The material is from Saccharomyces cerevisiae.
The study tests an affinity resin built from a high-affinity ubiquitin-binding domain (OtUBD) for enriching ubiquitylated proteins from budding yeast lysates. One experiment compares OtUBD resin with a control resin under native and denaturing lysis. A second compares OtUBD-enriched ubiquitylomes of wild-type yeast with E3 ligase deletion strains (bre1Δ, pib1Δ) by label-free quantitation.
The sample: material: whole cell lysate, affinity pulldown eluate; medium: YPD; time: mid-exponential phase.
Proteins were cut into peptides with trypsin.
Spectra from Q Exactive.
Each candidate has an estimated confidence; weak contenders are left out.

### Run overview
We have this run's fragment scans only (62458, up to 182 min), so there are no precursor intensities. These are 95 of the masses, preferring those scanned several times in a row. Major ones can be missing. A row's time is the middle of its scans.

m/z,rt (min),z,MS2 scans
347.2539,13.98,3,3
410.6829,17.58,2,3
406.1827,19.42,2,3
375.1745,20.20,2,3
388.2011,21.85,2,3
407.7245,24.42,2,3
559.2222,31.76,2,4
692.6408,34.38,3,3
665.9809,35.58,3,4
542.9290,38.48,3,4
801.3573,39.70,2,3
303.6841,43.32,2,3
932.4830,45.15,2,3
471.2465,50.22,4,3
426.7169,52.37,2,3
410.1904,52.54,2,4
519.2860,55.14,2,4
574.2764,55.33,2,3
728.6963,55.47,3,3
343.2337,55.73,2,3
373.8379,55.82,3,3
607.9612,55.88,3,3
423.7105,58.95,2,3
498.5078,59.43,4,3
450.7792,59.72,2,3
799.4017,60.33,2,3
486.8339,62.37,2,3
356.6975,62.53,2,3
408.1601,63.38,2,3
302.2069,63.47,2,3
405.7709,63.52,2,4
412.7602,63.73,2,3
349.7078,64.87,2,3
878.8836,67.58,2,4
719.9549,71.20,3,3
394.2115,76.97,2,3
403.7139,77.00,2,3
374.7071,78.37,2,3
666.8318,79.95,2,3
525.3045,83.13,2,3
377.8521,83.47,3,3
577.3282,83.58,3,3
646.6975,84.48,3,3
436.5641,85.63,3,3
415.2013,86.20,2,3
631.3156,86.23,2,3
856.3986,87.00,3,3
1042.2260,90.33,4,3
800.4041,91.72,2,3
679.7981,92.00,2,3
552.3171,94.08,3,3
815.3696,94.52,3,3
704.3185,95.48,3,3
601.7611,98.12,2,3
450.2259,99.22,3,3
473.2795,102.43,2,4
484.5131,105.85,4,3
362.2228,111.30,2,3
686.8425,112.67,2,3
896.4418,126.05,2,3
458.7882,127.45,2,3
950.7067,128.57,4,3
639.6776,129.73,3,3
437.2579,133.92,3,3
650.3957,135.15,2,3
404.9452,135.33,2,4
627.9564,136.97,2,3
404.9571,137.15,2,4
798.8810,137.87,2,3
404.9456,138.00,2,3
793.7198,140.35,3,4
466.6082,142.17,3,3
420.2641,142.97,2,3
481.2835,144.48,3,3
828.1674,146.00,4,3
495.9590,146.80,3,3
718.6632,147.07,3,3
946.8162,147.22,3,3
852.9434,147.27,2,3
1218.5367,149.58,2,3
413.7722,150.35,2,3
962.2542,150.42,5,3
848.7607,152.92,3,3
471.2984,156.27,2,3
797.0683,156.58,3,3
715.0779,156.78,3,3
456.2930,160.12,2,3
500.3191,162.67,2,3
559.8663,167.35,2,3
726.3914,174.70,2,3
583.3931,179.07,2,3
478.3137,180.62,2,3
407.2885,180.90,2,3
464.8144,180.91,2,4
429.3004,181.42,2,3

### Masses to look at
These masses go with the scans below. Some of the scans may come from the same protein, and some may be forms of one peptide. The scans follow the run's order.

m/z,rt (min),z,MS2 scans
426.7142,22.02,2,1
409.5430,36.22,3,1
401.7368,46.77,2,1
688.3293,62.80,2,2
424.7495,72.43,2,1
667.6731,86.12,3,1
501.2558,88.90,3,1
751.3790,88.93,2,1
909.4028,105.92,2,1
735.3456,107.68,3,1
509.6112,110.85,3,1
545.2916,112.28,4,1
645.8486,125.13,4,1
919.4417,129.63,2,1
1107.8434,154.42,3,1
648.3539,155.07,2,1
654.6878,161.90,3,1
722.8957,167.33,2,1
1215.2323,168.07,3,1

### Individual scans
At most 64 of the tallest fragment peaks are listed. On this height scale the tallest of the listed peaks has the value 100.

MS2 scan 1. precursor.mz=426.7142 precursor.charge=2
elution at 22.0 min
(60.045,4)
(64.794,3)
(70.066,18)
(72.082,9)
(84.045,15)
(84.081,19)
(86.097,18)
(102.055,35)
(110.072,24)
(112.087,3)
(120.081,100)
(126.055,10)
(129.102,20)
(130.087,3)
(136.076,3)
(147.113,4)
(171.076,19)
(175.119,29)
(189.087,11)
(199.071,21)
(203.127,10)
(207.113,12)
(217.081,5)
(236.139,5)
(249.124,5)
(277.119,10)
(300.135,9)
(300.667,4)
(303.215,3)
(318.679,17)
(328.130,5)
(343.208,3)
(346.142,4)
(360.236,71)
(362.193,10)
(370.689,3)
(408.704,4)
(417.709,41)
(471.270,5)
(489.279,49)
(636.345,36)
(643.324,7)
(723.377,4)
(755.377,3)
Peak annotations:
* 175.119 = y1 +R
* 303.215 = y2 +K
* 360.236 = y3 +G
* 489.279 = y4 +E
* 636.345 = y5 +F
* 318.679 = y5++
* 723.377 = y6 +S
* 362.193 = y6++
* 217.081 = b2 +ES
* 343.208 = y3-NH3
* 471.270 = y4-H2O
* 236.139 = y4-H2O++
* 199.071 = b2-H2O
* 346.142 = b3-H2O
* 102.055 = a1
* 189.087 = a2
* 417.709 = p-H2O++
* 249.124 = FE-CO internal
* 277.119 = FE internal
* 60.045 = imm. S
* 84.045 = imm. E-H2O
* 84.081 = imm. K-NH3
* 112.087 = imm. R-NH3
* 120.081 = imm. F
What it could be: {"ESFEGKR": "99%"}
From: NADP-specific glutamate dehydrogenase 1 (GDH1, P07262) (or a close relative)

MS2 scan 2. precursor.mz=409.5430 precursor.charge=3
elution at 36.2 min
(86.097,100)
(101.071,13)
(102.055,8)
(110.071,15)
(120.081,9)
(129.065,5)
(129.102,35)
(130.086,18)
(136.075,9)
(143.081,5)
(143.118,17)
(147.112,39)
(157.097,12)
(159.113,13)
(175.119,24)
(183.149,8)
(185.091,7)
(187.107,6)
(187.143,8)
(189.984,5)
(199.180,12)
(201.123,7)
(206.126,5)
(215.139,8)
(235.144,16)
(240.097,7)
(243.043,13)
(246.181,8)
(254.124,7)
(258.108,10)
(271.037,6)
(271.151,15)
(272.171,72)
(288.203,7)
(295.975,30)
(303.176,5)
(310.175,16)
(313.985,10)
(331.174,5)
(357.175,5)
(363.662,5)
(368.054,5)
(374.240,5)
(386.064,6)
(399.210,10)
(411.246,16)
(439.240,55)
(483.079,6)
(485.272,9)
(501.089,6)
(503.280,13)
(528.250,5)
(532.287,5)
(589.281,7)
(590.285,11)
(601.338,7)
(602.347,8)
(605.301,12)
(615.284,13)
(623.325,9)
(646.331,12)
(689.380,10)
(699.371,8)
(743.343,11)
Peak annotations:
* 175.119 = y1 +R
* 399.210 = y3 +SH
* 528.250 = y4 +E
* 615.284 = y5 +S
* 743.343 = y6 +Q
* 185.091 = b2 +SP
* 699.371 = b7
* 363.662 = y6-NH3++
* 157.097 = a2
* 86.097 = imm. L/I
* 101.071 = imm. Q
* 102.055 = imm. E
* 110.071 = imm. H
What it could be: {"SPISVQSESHR": "99%"}
From: Uncharacterized protein IRC8 (IRC8, P47046)

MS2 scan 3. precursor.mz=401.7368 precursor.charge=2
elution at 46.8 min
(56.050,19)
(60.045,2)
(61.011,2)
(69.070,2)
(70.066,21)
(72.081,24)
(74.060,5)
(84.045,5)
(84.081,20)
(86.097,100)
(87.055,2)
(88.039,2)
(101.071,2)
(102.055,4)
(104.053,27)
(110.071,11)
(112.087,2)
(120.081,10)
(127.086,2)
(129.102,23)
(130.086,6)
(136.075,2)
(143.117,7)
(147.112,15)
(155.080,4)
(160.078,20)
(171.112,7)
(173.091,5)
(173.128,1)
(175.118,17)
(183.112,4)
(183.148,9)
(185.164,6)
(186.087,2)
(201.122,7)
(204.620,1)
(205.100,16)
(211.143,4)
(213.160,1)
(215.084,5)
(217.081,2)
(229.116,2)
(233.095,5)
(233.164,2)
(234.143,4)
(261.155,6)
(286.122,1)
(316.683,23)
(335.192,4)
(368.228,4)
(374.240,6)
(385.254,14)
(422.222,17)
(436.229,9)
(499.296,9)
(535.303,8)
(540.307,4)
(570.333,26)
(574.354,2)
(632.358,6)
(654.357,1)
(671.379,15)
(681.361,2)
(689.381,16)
Peak annotations:
* 147.112 = y1 +K
* 234.143 = y2 +S
* 335.192 = y3 +T
* 422.222 = y4 +S
* 535.303 = y5 +I
* 632.358 = y6 +P
* 316.683 = y6++
* 689.381 = y7 +G
* 171.112 = b2 +LG
* 129.102 = y1-H2O
* 130.086 = y1-NH3
* 143.117 = a2
* 127.086 = GP-CO internal
* 155.080 = GP internal
* 173.128 = IS-CO internal
* 183.112 = IS-H2O internal
* 183.148 = PI-CO internal
* 201.122 = IS internal
* 211.143 = PI internal
* 60.045 = imm. S
* 70.066 = imm. P
* 74.060 = imm. T
* 84.081 = imm. K-NH3
* 86.097 = imm. L/I
What it could be: {"LGPISTSK": "99%"}
From: Uncharacterized protein IRC8 (IRC8, P47046)
Another precursor seems to contribute: MTANPLR, 2+, precursor 401.72. Ions: y1 175.118, b2 233.095, y3 385.254, y4 499.296, y5 570.333, y6 671.379

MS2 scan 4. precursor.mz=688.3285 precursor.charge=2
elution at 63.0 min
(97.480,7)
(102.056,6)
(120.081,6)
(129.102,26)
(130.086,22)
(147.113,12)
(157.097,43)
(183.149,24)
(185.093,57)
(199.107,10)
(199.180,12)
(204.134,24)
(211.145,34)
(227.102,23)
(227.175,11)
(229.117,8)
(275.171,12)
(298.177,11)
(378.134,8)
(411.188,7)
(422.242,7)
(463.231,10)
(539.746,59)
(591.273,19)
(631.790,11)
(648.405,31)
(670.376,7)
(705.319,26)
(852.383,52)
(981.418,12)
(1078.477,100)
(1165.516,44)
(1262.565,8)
Peak annotations:
* 147.113 = y1 +K
* 591.273 = y5
* 705.319 = y6 +N
* 852.383 = y7 +F
* 981.418 = y8 +E
* 1078.477 = y9 +P
* 539.746 = y9++
* 1165.516 = y10 +S
* 1262.565 = y11 +P
* 631.790 = y11++
* 211.145 = b2 +IP
* 298.177 = b3 +S
* 129.102 = y1-H2O
* 130.086 = y1-NH3
* 183.149 = a2
* 157.097 = PS-CO internal
* 185.093 = PS internal
* 199.107 = PE-CO internal
* 227.102 = PE internal
* 411.188 = PSPE internal
* 102.056 = imm. E
* 120.081 = imm. F
What it could be: {"IPSPEFNSNNEK": "99%"}
From: Increased sodium tolerance protein 2 (IST2, P38250)

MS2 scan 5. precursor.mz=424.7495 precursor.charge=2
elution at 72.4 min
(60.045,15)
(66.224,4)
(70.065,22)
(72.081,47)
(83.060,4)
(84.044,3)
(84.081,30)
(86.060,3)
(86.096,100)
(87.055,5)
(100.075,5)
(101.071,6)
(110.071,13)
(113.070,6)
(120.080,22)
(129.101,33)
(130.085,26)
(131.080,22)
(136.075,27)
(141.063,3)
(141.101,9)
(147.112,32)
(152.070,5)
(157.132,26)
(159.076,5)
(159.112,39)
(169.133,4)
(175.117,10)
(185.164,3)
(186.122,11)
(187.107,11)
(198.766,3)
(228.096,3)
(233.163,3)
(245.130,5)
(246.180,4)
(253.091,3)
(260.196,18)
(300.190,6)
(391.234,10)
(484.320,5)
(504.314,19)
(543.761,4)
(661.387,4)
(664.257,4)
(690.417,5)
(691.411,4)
Peak annotations:
* 147.112 = y1 +K
* 260.196 = y2 +L
* 391.234 = y3 +M
* 504.314 = y4 +I
* 690.417 = y6 +SV
* 159.076 = b2 +AS
* 129.101 = y1-H2O
* 130.085 = y1-NH3
* 141.063 = b2-H2O
* 228.096 = b3-H2O
* 131.080 = a2
* 159.112 = SV-CO internal
* 187.107 = SV internal
* 245.130 = IM internal
* 300.190 = SVI internal
* 60.045 = imm. S
* 72.081 = imm. V
* 84.081 = imm. K-NH3
* 86.096 = imm. L/I
What it could be: {"ASSVIMLK": "98%"}
From: Increased sodium tolerance protein 2 (IST2, P38250)

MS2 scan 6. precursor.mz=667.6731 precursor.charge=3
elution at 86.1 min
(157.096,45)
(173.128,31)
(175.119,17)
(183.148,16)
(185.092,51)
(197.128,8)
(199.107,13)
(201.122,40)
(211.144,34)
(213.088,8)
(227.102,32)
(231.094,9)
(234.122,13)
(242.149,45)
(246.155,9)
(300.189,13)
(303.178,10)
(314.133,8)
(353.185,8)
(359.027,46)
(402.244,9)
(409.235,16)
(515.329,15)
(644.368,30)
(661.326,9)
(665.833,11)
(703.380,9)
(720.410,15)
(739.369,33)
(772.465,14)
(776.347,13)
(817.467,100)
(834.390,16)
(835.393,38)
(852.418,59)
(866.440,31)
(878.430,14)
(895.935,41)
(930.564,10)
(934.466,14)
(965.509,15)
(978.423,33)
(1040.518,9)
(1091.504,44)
Relative to scan 4, this peptide measures about 625.36 Da heavier. The peaks in common include scan 4's b2. Moved by the same mass, divided by the ion's charge: that scan's y1 to 772.465 (y6 here), y9++ to 852.418 (y14++ here).
Peak annotations:
* 175.119 = y1 +R
* 303.178 = y2 +Q
* 402.244 = y3 +V
* 515.329 = y4 +L
* 644.368 = y5 +E
* 772.465 = y6 +K
* 665.833 = y11++
* 739.369 = y12++ +F
* 852.418 = y14++ +PE
* 895.935 = y15++ +S
* 211.144 = b2 +IP
* 183.148 = a2
* 314.133 = SPE internal
What it could be: {"IPSPEFNSNNEKELVQR": "99%"}
From: Increased sodium tolerance protein 2 (IST2, P38250)

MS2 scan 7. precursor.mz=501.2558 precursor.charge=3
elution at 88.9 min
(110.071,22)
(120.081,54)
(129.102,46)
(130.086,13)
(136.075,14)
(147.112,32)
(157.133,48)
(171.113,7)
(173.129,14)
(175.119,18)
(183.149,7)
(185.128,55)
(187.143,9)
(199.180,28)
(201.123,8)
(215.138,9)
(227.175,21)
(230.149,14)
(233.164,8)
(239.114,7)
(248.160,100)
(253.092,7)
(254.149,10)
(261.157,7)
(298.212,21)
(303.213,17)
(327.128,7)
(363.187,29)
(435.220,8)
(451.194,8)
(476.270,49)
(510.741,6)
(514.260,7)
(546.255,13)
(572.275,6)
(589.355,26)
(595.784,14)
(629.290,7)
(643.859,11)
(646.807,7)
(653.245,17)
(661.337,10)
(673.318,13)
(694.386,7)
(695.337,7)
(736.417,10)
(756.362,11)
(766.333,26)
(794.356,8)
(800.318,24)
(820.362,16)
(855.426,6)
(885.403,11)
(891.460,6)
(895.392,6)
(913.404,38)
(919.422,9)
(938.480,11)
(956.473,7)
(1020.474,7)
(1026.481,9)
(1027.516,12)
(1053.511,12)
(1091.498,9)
Peak annotations:
* 147.112 = y1 +K
* 248.160 = y2 +T
* 363.187 = y3 +D
* 476.270 = y4 +I
* 589.355 = y5 +I
* 736.417 = y6 +F
* 938.480 = y8 +SD
* 1053.511 = y9 +D
* 595.784 = y10++ +H
* 766.333 = b7
* 913.404 = b8 +F
* 1026.481 = b9 +I
* 129.102 = y1-H2O
* 130.086 = y1-NH3
* 230.149 = y2-H2O
* 895.392 = b8-H2O
* 183.149 = a2
* 885.403 = a8
* 199.180 = II-CO internal
* 227.175 = II internal
* 233.164 = FI-CO internal
* 239.114 = TH internal
* 253.092 = HD internal
* 261.157 = FI internal
* 451.194 = PTHD internal
* 110.071 = imm. H
* 120.081 = imm. F
What it could be: {"LPTHDSDFIIDTK": "99%"}
From: Increased sodium tolerance protein 2 (IST2, P38250)

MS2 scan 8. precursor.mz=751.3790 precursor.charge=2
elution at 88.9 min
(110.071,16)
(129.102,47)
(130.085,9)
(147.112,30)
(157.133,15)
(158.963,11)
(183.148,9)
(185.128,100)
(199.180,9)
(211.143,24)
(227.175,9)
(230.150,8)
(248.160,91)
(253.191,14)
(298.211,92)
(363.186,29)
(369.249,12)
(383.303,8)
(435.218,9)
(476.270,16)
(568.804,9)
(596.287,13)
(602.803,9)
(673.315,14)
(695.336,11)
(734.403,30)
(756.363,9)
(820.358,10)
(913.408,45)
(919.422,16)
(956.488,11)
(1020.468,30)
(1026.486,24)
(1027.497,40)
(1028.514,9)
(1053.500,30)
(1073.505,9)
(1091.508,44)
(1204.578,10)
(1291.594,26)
Same neutral mass as scan 7, at another charge and at about the same time. Recurring here: scan 7's b8, b9, y1, y2, y3, y4 and y9.
Peak annotations:
* 147.112 = y1 +K
* 248.160 = y2 +T
* 363.186 = y3 +D
* 476.270 = y4 +I
* 1053.500 = y9
* 211.143 = b2 +LP
* 913.408 = b8
* 1026.486 = b9 +I
* 129.102 = y1-H2O
* 130.085 = y1-NH3
* 230.150 = y2-H2O
* 183.148 = a2
* 110.071 = imm. H
What it could be: {"LPTHDSDFIIDTK": "99%"}
From: Increased sodium tolerance protein 2 (IST2, P38250)

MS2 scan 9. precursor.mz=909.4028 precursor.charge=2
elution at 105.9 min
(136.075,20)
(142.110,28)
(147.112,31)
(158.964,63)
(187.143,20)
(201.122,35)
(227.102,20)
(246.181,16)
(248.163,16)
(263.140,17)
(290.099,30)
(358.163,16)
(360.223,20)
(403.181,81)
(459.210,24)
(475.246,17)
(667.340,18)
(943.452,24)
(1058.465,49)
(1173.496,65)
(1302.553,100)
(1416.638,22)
Peak annotations:
* 147.112 = y1 +K
* 248.163 = y2 +T
* 667.340 = y5 +QQY
* 943.452 = y7 +FE
* 1058.465 = y8 +D
* 1173.496 = y9 +D
* 1302.553 = y10 +E
* 201.122 = b2 +IS
* 403.181 = b4 +SD
* 290.099 = SSD internal
* 358.163 = DIE internal
* 136.075 = imm. Y
What it could be: {"ISSDIEDDFEQQYTK": "90%"}
From: Uncharacterized protein IRC8 (IRC8, P47046)

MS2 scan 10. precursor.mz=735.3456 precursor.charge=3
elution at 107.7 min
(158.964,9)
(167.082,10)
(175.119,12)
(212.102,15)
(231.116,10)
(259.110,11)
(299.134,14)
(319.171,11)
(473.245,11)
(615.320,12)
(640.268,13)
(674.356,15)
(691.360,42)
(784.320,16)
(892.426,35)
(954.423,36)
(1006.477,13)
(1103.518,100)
Peak annotations:
* 175.119 = y1 +R
* 319.171 = y3 +GS
* 674.356 = y6 +NIQ
* 892.426 = y8 +SM
* 1006.477 = y9 +N
* 1103.518 = y10 +P
* 640.268 = b6
* 784.320 = b8 +GS
* 954.423 = b10 +IG
* 212.102 = PN internal
* 299.134 = PNS internal
What it could be: {"DSHNSVGSIGFPNSMNIQGSR": "90%"}
From: Negative regulator of sporulation MDS3 (MDS3, P53094)

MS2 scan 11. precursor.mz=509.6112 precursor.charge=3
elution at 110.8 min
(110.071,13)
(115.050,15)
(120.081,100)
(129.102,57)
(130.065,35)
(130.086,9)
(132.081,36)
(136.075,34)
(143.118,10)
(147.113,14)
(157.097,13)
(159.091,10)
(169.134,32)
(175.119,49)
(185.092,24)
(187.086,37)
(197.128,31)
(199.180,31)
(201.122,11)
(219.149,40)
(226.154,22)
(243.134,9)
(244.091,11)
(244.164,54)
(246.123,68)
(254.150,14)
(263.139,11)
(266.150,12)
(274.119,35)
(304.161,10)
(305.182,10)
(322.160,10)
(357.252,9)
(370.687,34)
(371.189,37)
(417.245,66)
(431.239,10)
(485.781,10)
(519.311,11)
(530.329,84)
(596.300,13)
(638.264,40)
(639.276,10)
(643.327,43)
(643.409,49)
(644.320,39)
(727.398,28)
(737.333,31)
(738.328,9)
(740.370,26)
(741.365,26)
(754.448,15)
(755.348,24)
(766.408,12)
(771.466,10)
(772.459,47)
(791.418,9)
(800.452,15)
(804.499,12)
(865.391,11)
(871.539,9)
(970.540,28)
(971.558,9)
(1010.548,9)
Peak annotations:
* 147.113 = y1 +K
* 244.164 = y2 +P
* 357.252 = y3 +L
* 800.452 = y7
* 970.540 = y9 +GL
* 485.781 = y9++
* 274.119 = b2 +SW
* 129.102 = y1-H2O
* 130.086 = y1-NH3
* 226.154 = y2-H2O
* 246.123 = a2
* 159.091 = imm. W
What it could be: {"SWSPVGLEDAKLPK": "85%", "another sequence or form": "15%"}
From: Protein COS1 (COS1, P53822) (or a close relative)
Another precursor seems to contribute: ENFHQVQILLER, 3+, precursor 509.28. Ions: y1 175.119, b2 244.091, y2 304.161, y3 417.245, y4 530.329, y5 643.409, b6 755.348

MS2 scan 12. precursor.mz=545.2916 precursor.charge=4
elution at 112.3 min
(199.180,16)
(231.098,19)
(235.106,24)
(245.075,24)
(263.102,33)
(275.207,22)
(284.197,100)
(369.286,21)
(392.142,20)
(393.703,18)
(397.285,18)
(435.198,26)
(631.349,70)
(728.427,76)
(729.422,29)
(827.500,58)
Peak annotations:
* 275.207 = y2 +KK
* 728.427 = y7
* 827.500 = y8 +V
* 631.349 = y12++
* 284.197 = b3 +LGL
* 397.285 = b4 +I
* 369.286 = a4
* 235.106 = FD-CO internal
* 245.075 = DE internal
* 263.102 = FD internal
* 392.142 = FDE internal
* 435.198 = PAEH internal
What it could be: {"LGLIFDEEPAEHVGPVAEKK": "90%"}
From: Protein YRO2 (YRO2, P38079)

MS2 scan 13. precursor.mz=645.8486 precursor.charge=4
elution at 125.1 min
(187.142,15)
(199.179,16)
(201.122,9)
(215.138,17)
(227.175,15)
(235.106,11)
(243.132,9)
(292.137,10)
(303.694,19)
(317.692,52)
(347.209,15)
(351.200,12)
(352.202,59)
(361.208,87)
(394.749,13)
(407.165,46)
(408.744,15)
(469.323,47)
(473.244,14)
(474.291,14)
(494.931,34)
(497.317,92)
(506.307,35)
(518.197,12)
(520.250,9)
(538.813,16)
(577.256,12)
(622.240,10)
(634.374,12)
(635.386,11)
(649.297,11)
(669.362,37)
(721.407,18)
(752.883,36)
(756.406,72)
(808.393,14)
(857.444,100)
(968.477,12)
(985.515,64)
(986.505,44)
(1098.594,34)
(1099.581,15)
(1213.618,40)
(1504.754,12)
Peak annotations:
* 506.307 = y4
* 669.362 = y5 +Y
* 756.406 = y6 +S
* 857.444 = y7 +T
* 985.515 = y8 +Q
* 1098.594 = y9 +L
* 1213.618 = y10 +D
* 1504.754 = y13 +PGH
* 752.883 = y13++
* 497.317 = b4
* 634.374 = b5 +H
* 317.692 = b5++
* 721.407 = b6 +S
* 361.208 = b6++
* 474.291 = b8++ +II
* 538.813 = b9++ +E
* 494.931 = b13+++
* 968.477 = y8-NH3
* 808.393 = y14-H2O++
* 352.202 = b6-H2O++
* 408.744 = b7-H2O++
* 469.323 = a4
* 199.179 = II-CO internal
* 201.122 = SI internal
* 215.138 = IE-CO internal
* 227.175 = II internal
* 235.106 = YA internal
* 243.132 = IE internal
* 292.137 = PGH internal
* 407.165 = PGHD internal
* 520.250 = PGHDL internal
What it could be: {"RLNIHSIIEPGHDLQTSYAFIR": "99%"}
From: Increased sodium tolerance protein 2 (IST2, P38250)

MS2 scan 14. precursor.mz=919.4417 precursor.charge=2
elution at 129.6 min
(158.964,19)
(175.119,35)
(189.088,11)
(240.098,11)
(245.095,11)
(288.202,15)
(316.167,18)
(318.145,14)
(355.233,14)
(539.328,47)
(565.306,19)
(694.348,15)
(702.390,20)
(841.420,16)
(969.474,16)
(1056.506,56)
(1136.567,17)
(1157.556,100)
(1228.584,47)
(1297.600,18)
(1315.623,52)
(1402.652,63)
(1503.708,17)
Peak annotations:
* 175.119 = y1 +R
* 288.202 = y2 +I
* 565.306 = y4 +NY
* 694.348 = y5 +E
* 841.420 = y6 +F
* 969.474 = y7 +Q
* 1056.506 = y8 +S
* 1157.556 = y9 +T
* 1228.584 = y10 +A
* 1315.623 = y11 +S
* 1402.652 = y12 +S
* 1503.708 = y13 +T
* 1297.600 = y11-H2O
* 316.167 = b3-H2O
* 189.088 = TS internal
What it could be: {"VSFTSSATSQFENYIR with an M+1 precursor": "99%"}
From: Negative regulator of sporulation MDS3 (MDS3, P53094)

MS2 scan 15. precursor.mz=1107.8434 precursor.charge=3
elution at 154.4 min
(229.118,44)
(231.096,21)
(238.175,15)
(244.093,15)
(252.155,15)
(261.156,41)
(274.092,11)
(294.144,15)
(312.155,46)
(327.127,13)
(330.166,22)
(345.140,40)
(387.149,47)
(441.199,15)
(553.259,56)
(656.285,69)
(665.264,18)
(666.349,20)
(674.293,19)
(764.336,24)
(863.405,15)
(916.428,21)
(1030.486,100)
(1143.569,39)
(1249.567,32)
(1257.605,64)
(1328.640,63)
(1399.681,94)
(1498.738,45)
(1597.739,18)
Peak annotations:
* 261.156 = y2 +NK
* 553.259 = y4 +YE
* 666.349 = y5 +L
* 916.428 = y7 +SY
* 1030.486 = y8 +N
* 1143.569 = y9 +L
* 1257.605 = y10 +N
* 1328.640 = y11 +A
* 1399.681 = y12 +A
* 1498.738 = y13 +V
* 229.118 = b2 +EV
* 330.166 = b3 +T
* 674.293 = b6 +ENT
* 312.155 = b3-H2O
* 441.199 = b4-H2O
* 656.285 = b6-H2O
* 231.096 = TE internal
* 244.093 = EN internal
* 327.127 = TEN-H2O internal
* 345.140 = TEN internal
* 387.149 = PSSD internal
* 665.264 = PHDWE internal
* 764.336 = PHDWEV internal
What it could be: {"EVTENTPSSDPHDWEVVAANLNSYLYENK": "90%"}
From: Protein COS1 (COS1, P53822) (or a close relative)

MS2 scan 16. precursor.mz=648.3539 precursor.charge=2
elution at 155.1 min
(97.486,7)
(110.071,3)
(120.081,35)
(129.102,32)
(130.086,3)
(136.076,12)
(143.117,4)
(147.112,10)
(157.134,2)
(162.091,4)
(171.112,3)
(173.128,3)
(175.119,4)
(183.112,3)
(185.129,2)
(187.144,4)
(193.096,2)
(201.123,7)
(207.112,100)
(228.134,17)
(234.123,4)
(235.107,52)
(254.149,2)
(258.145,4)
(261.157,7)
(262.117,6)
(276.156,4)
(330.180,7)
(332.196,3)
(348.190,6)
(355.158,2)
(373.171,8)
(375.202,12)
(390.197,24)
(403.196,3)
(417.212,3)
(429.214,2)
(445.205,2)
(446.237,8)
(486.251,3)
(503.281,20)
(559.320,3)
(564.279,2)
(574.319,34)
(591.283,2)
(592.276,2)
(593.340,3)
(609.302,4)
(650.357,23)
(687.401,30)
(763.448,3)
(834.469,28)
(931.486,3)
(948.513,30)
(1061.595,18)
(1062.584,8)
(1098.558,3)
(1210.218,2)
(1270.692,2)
Peak annotations:
* 147.112 = y1 +K
* 276.156 = y2 +E
* 390.197 = y3 +N
* 503.281 = y4 +L
* 574.319 = y5 +A
* 687.401 = y6 +L
* 834.469 = y7 +F
* 948.513 = y8 +N
* 1061.595 = y9 +L
* 235.107 = b2 +SF
* 348.190 = b3 +L
* 609.302 = b5 +NF
* 129.102 = y1-H2O
* 130.086 = y1-NH3
* 258.145 = y2-H2O
* 373.171 = y3-NH3
* 486.251 = y4-NH3
* 931.486 = y8-NH3
* 330.180 = b3-H2O
* 445.205 = b4-NH3
* 592.276 = b5-NH3
* 207.112 = a2
* 157.134 = LA-CO internal
* 185.129 = LA internal
* 228.134 = LN internal
* 234.123 = NF-CO internal
* 261.157 = FL internal
* 262.117 = NF internal
* 332.196 = FLA internal
* 375.202 = FLN internal
* 446.237 = NFLA internal
* 120.081 = imm. F
What it could be: {"SFLNFLALNEK": "99%"}
From: Uncharacterized protein IRC8 (IRC8, P47046)

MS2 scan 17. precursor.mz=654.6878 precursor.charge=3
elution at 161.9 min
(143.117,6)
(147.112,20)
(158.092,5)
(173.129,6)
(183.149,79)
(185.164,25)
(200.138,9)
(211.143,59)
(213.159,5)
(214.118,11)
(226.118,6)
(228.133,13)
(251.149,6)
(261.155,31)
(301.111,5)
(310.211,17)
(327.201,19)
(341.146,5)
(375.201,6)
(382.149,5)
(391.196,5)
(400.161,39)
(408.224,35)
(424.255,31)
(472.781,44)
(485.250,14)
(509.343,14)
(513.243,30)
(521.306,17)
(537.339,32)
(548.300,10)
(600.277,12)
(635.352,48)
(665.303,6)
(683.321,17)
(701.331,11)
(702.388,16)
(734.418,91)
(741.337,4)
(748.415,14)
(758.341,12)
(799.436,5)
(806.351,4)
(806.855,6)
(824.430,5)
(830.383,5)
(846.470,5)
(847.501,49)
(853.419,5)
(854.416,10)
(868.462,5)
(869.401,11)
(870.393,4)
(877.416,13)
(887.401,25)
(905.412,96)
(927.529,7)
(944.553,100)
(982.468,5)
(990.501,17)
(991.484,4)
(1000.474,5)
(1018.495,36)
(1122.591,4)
Peak annotations:
* 147.112 = y1 +K
* 261.155 = y2 +N
* 408.224 = y3 +F
* 521.306 = y4 +I
* 635.352 = y5 +N
* 734.418 = y6 +V
* 847.501 = y7 +L
* 424.255 = y7++
* 944.553 = y8 +P
* 472.781 = y8++
* 400.161 = b3 +FDH
* 513.243 = b4 +L
* 600.277 = b5 +S
* 701.331 = b6 +T
* 905.412 = b8 +FG
* 1018.495 = b9 +L
* 391.196 = y3-NH3
* 927.529 = y8-NH3
* 382.149 = b3-H2O
* 830.383 = b7-H2O
* 887.401 = b8-H2O
* 485.250 = a4
* 877.416 = a8
* 990.501 = a9
* 183.149 = LP-CO internal
* 185.164 = LV-CO internal
* 200.138 = NI-CO internal
* 211.143 = LP internal
* 213.159 = LV internal
* 214.118 = VN internal
* 228.133 = NI internal
* 251.149 = HL internal
* 310.211 = PLV internal
* 327.201 = LVN internal
* 375.201 = NIF internal
* 537.339 = PLVNI internal
What it could be: {"FDHLSTFGLPLVNIFNK": "99%"}
From: Negative regulator of sporulation MDS3 (MDS3, P53094)

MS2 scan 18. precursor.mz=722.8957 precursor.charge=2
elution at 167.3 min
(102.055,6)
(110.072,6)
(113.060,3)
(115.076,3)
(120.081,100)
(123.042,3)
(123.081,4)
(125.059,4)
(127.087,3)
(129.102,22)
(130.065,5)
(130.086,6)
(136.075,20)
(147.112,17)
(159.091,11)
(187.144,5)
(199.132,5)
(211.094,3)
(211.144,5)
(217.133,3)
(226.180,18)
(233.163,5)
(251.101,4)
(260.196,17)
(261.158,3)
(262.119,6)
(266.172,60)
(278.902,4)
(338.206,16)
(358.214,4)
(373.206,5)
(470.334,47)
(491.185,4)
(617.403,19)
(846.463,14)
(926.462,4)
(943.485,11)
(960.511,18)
Peak annotations:
* 147.112 = y1 +K
* 260.196 = y2 +L
* 470.334 = y4 +PL
* 617.403 = y5 +F
* 846.463 = y7 +ND
* 960.511 = y8 +N
* 338.206 = b3 +(pyro)-QLL
* 129.102 = y1-H2O
* 130.086 = y1-NH3
* 943.485 = y8-NH3
* 211.144 = PL internal
* 233.163 = LF-CO internal
* 261.158 = LF internal
* 262.119 = FN internal
* 358.214 = FPL internal
* 491.185 = FNND internal
* 120.081 = imm. F
What it could be: {"(pyro)-QLLFNNDFPLLK": "99%"}
From: Exosome complex component RRP40 (RRP40, Q08285)

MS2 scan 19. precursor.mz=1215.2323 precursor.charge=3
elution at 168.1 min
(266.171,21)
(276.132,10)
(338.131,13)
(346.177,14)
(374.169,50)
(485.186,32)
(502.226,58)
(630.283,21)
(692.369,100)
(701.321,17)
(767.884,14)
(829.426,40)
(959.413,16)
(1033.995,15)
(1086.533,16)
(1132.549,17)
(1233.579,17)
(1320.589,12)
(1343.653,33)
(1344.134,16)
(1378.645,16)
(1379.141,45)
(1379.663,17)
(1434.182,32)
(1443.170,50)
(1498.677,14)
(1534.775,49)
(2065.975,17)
Peak annotations:
* 692.369 = y5
* 829.426 = y6 +H
* 1086.533 = y8 +EQ
* 1233.579 = y9 +F
* 1534.775 = y12 +STL
* 767.884 = y12++
* 2065.975 = y17
* 1132.549 = y19++ +VV
* 1378.645 = y23++
* 485.186 = b4
* 959.413 = b8
* 1434.182 = y24-NH3++
* 338.131 = b3-H2O
* 276.132 = FQ internal
* 374.169 = PEF internal
* 502.226 = PEFQ internal
* 630.283 = PEFQQ internal
* 701.321 = PEFQQA internal
* 1379.141 = y23++ isotope
What it could be: {"(ac)-SEPEFQQAYEEVVSSLEDSTLFEQHPEYRK": "90%"}
From: NADP-specific glutamate dehydrogenase 1 (GDH1, P07262)

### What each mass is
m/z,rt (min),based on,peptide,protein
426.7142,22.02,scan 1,ESFEGKR,GDH1 (or a close relative)
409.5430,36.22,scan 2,SPISVQSESHR,IRC8
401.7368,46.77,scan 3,LGPISTSK,IRC8
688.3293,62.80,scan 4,IPSPEFNSNNEK,IST2
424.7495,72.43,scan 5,ASSVIMLK,IST2
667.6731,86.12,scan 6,IPSPEFNSNNEKELVQR,IST2
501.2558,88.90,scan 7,LPTHDSDFIIDTK,IST2
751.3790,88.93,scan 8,LPTHDSDFIIDTK,IST2
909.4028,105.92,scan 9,ISSDIEDDFEQQYTK,IRC8
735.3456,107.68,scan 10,DSHNSVGSIGFPNSMNIQGSR,MDS3
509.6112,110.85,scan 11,SWSPVGLEDAKLPK,COS1 (or a close relative)
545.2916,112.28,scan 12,LGLIFDEEPAEHVGPVAEKK,YRO2
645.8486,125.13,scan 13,RLNIHSIIEPGHDLQTSYAFIR,IST2
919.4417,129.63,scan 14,VSFTSSATSQFENYIR with an M+1 precursor,MDS3
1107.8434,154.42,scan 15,EVTENTPSSDPHDWEVVAANLNSYLYENK,COS1 (or a close relative)
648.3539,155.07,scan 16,SFLNFLALNEK,IRC8
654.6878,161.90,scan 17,FDHLSTFGLPLVNIFNK,MDS3
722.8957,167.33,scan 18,(pyro)-QLLFNNDFPLLK,RRP40
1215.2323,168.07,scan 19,(ac)-SEPEFQQAYEEVVSSLEDSTLFEQHPEYRK,GDH1

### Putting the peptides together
- Scans 1 and 19: 2 peptides of NADP-specific glutamate dehydrogenase 1 (GDH1, P07262). These scans cover residues 2-31 and 213-219 of its 454 residues. 1 of the peptides could also come from a close relative.
- Scans 2, 3, 9 and 16: 4 peptides of Uncharacterized protein IRC8 (IRC8, P47046). These scans cover residues 106-116, 234-241, 305-315 and 431-445 of its 822 residues.
- Scans 4, 5, 6, 7, 8 and 13: 5 peptides of Increased sodium tolerance protein 2 (IST2, P38250). These scans cover residues 33-54, 207-214, 346-358 and 619-635 of its 946 residues.
- Scans 10, 14 and 17: 3 peptides of Negative regulator of sporulation MDS3 (MDS3, P53094). These scans cover residues 446-462, 494-509 and 1180-1200 of its 1487 residues.
- Scans 11 and 15: 2 peptides of Protein COS1 (COS1, P53822). These scans cover residues 109-137 and 206-219 of its 381 residues. Each could also come from a close relative.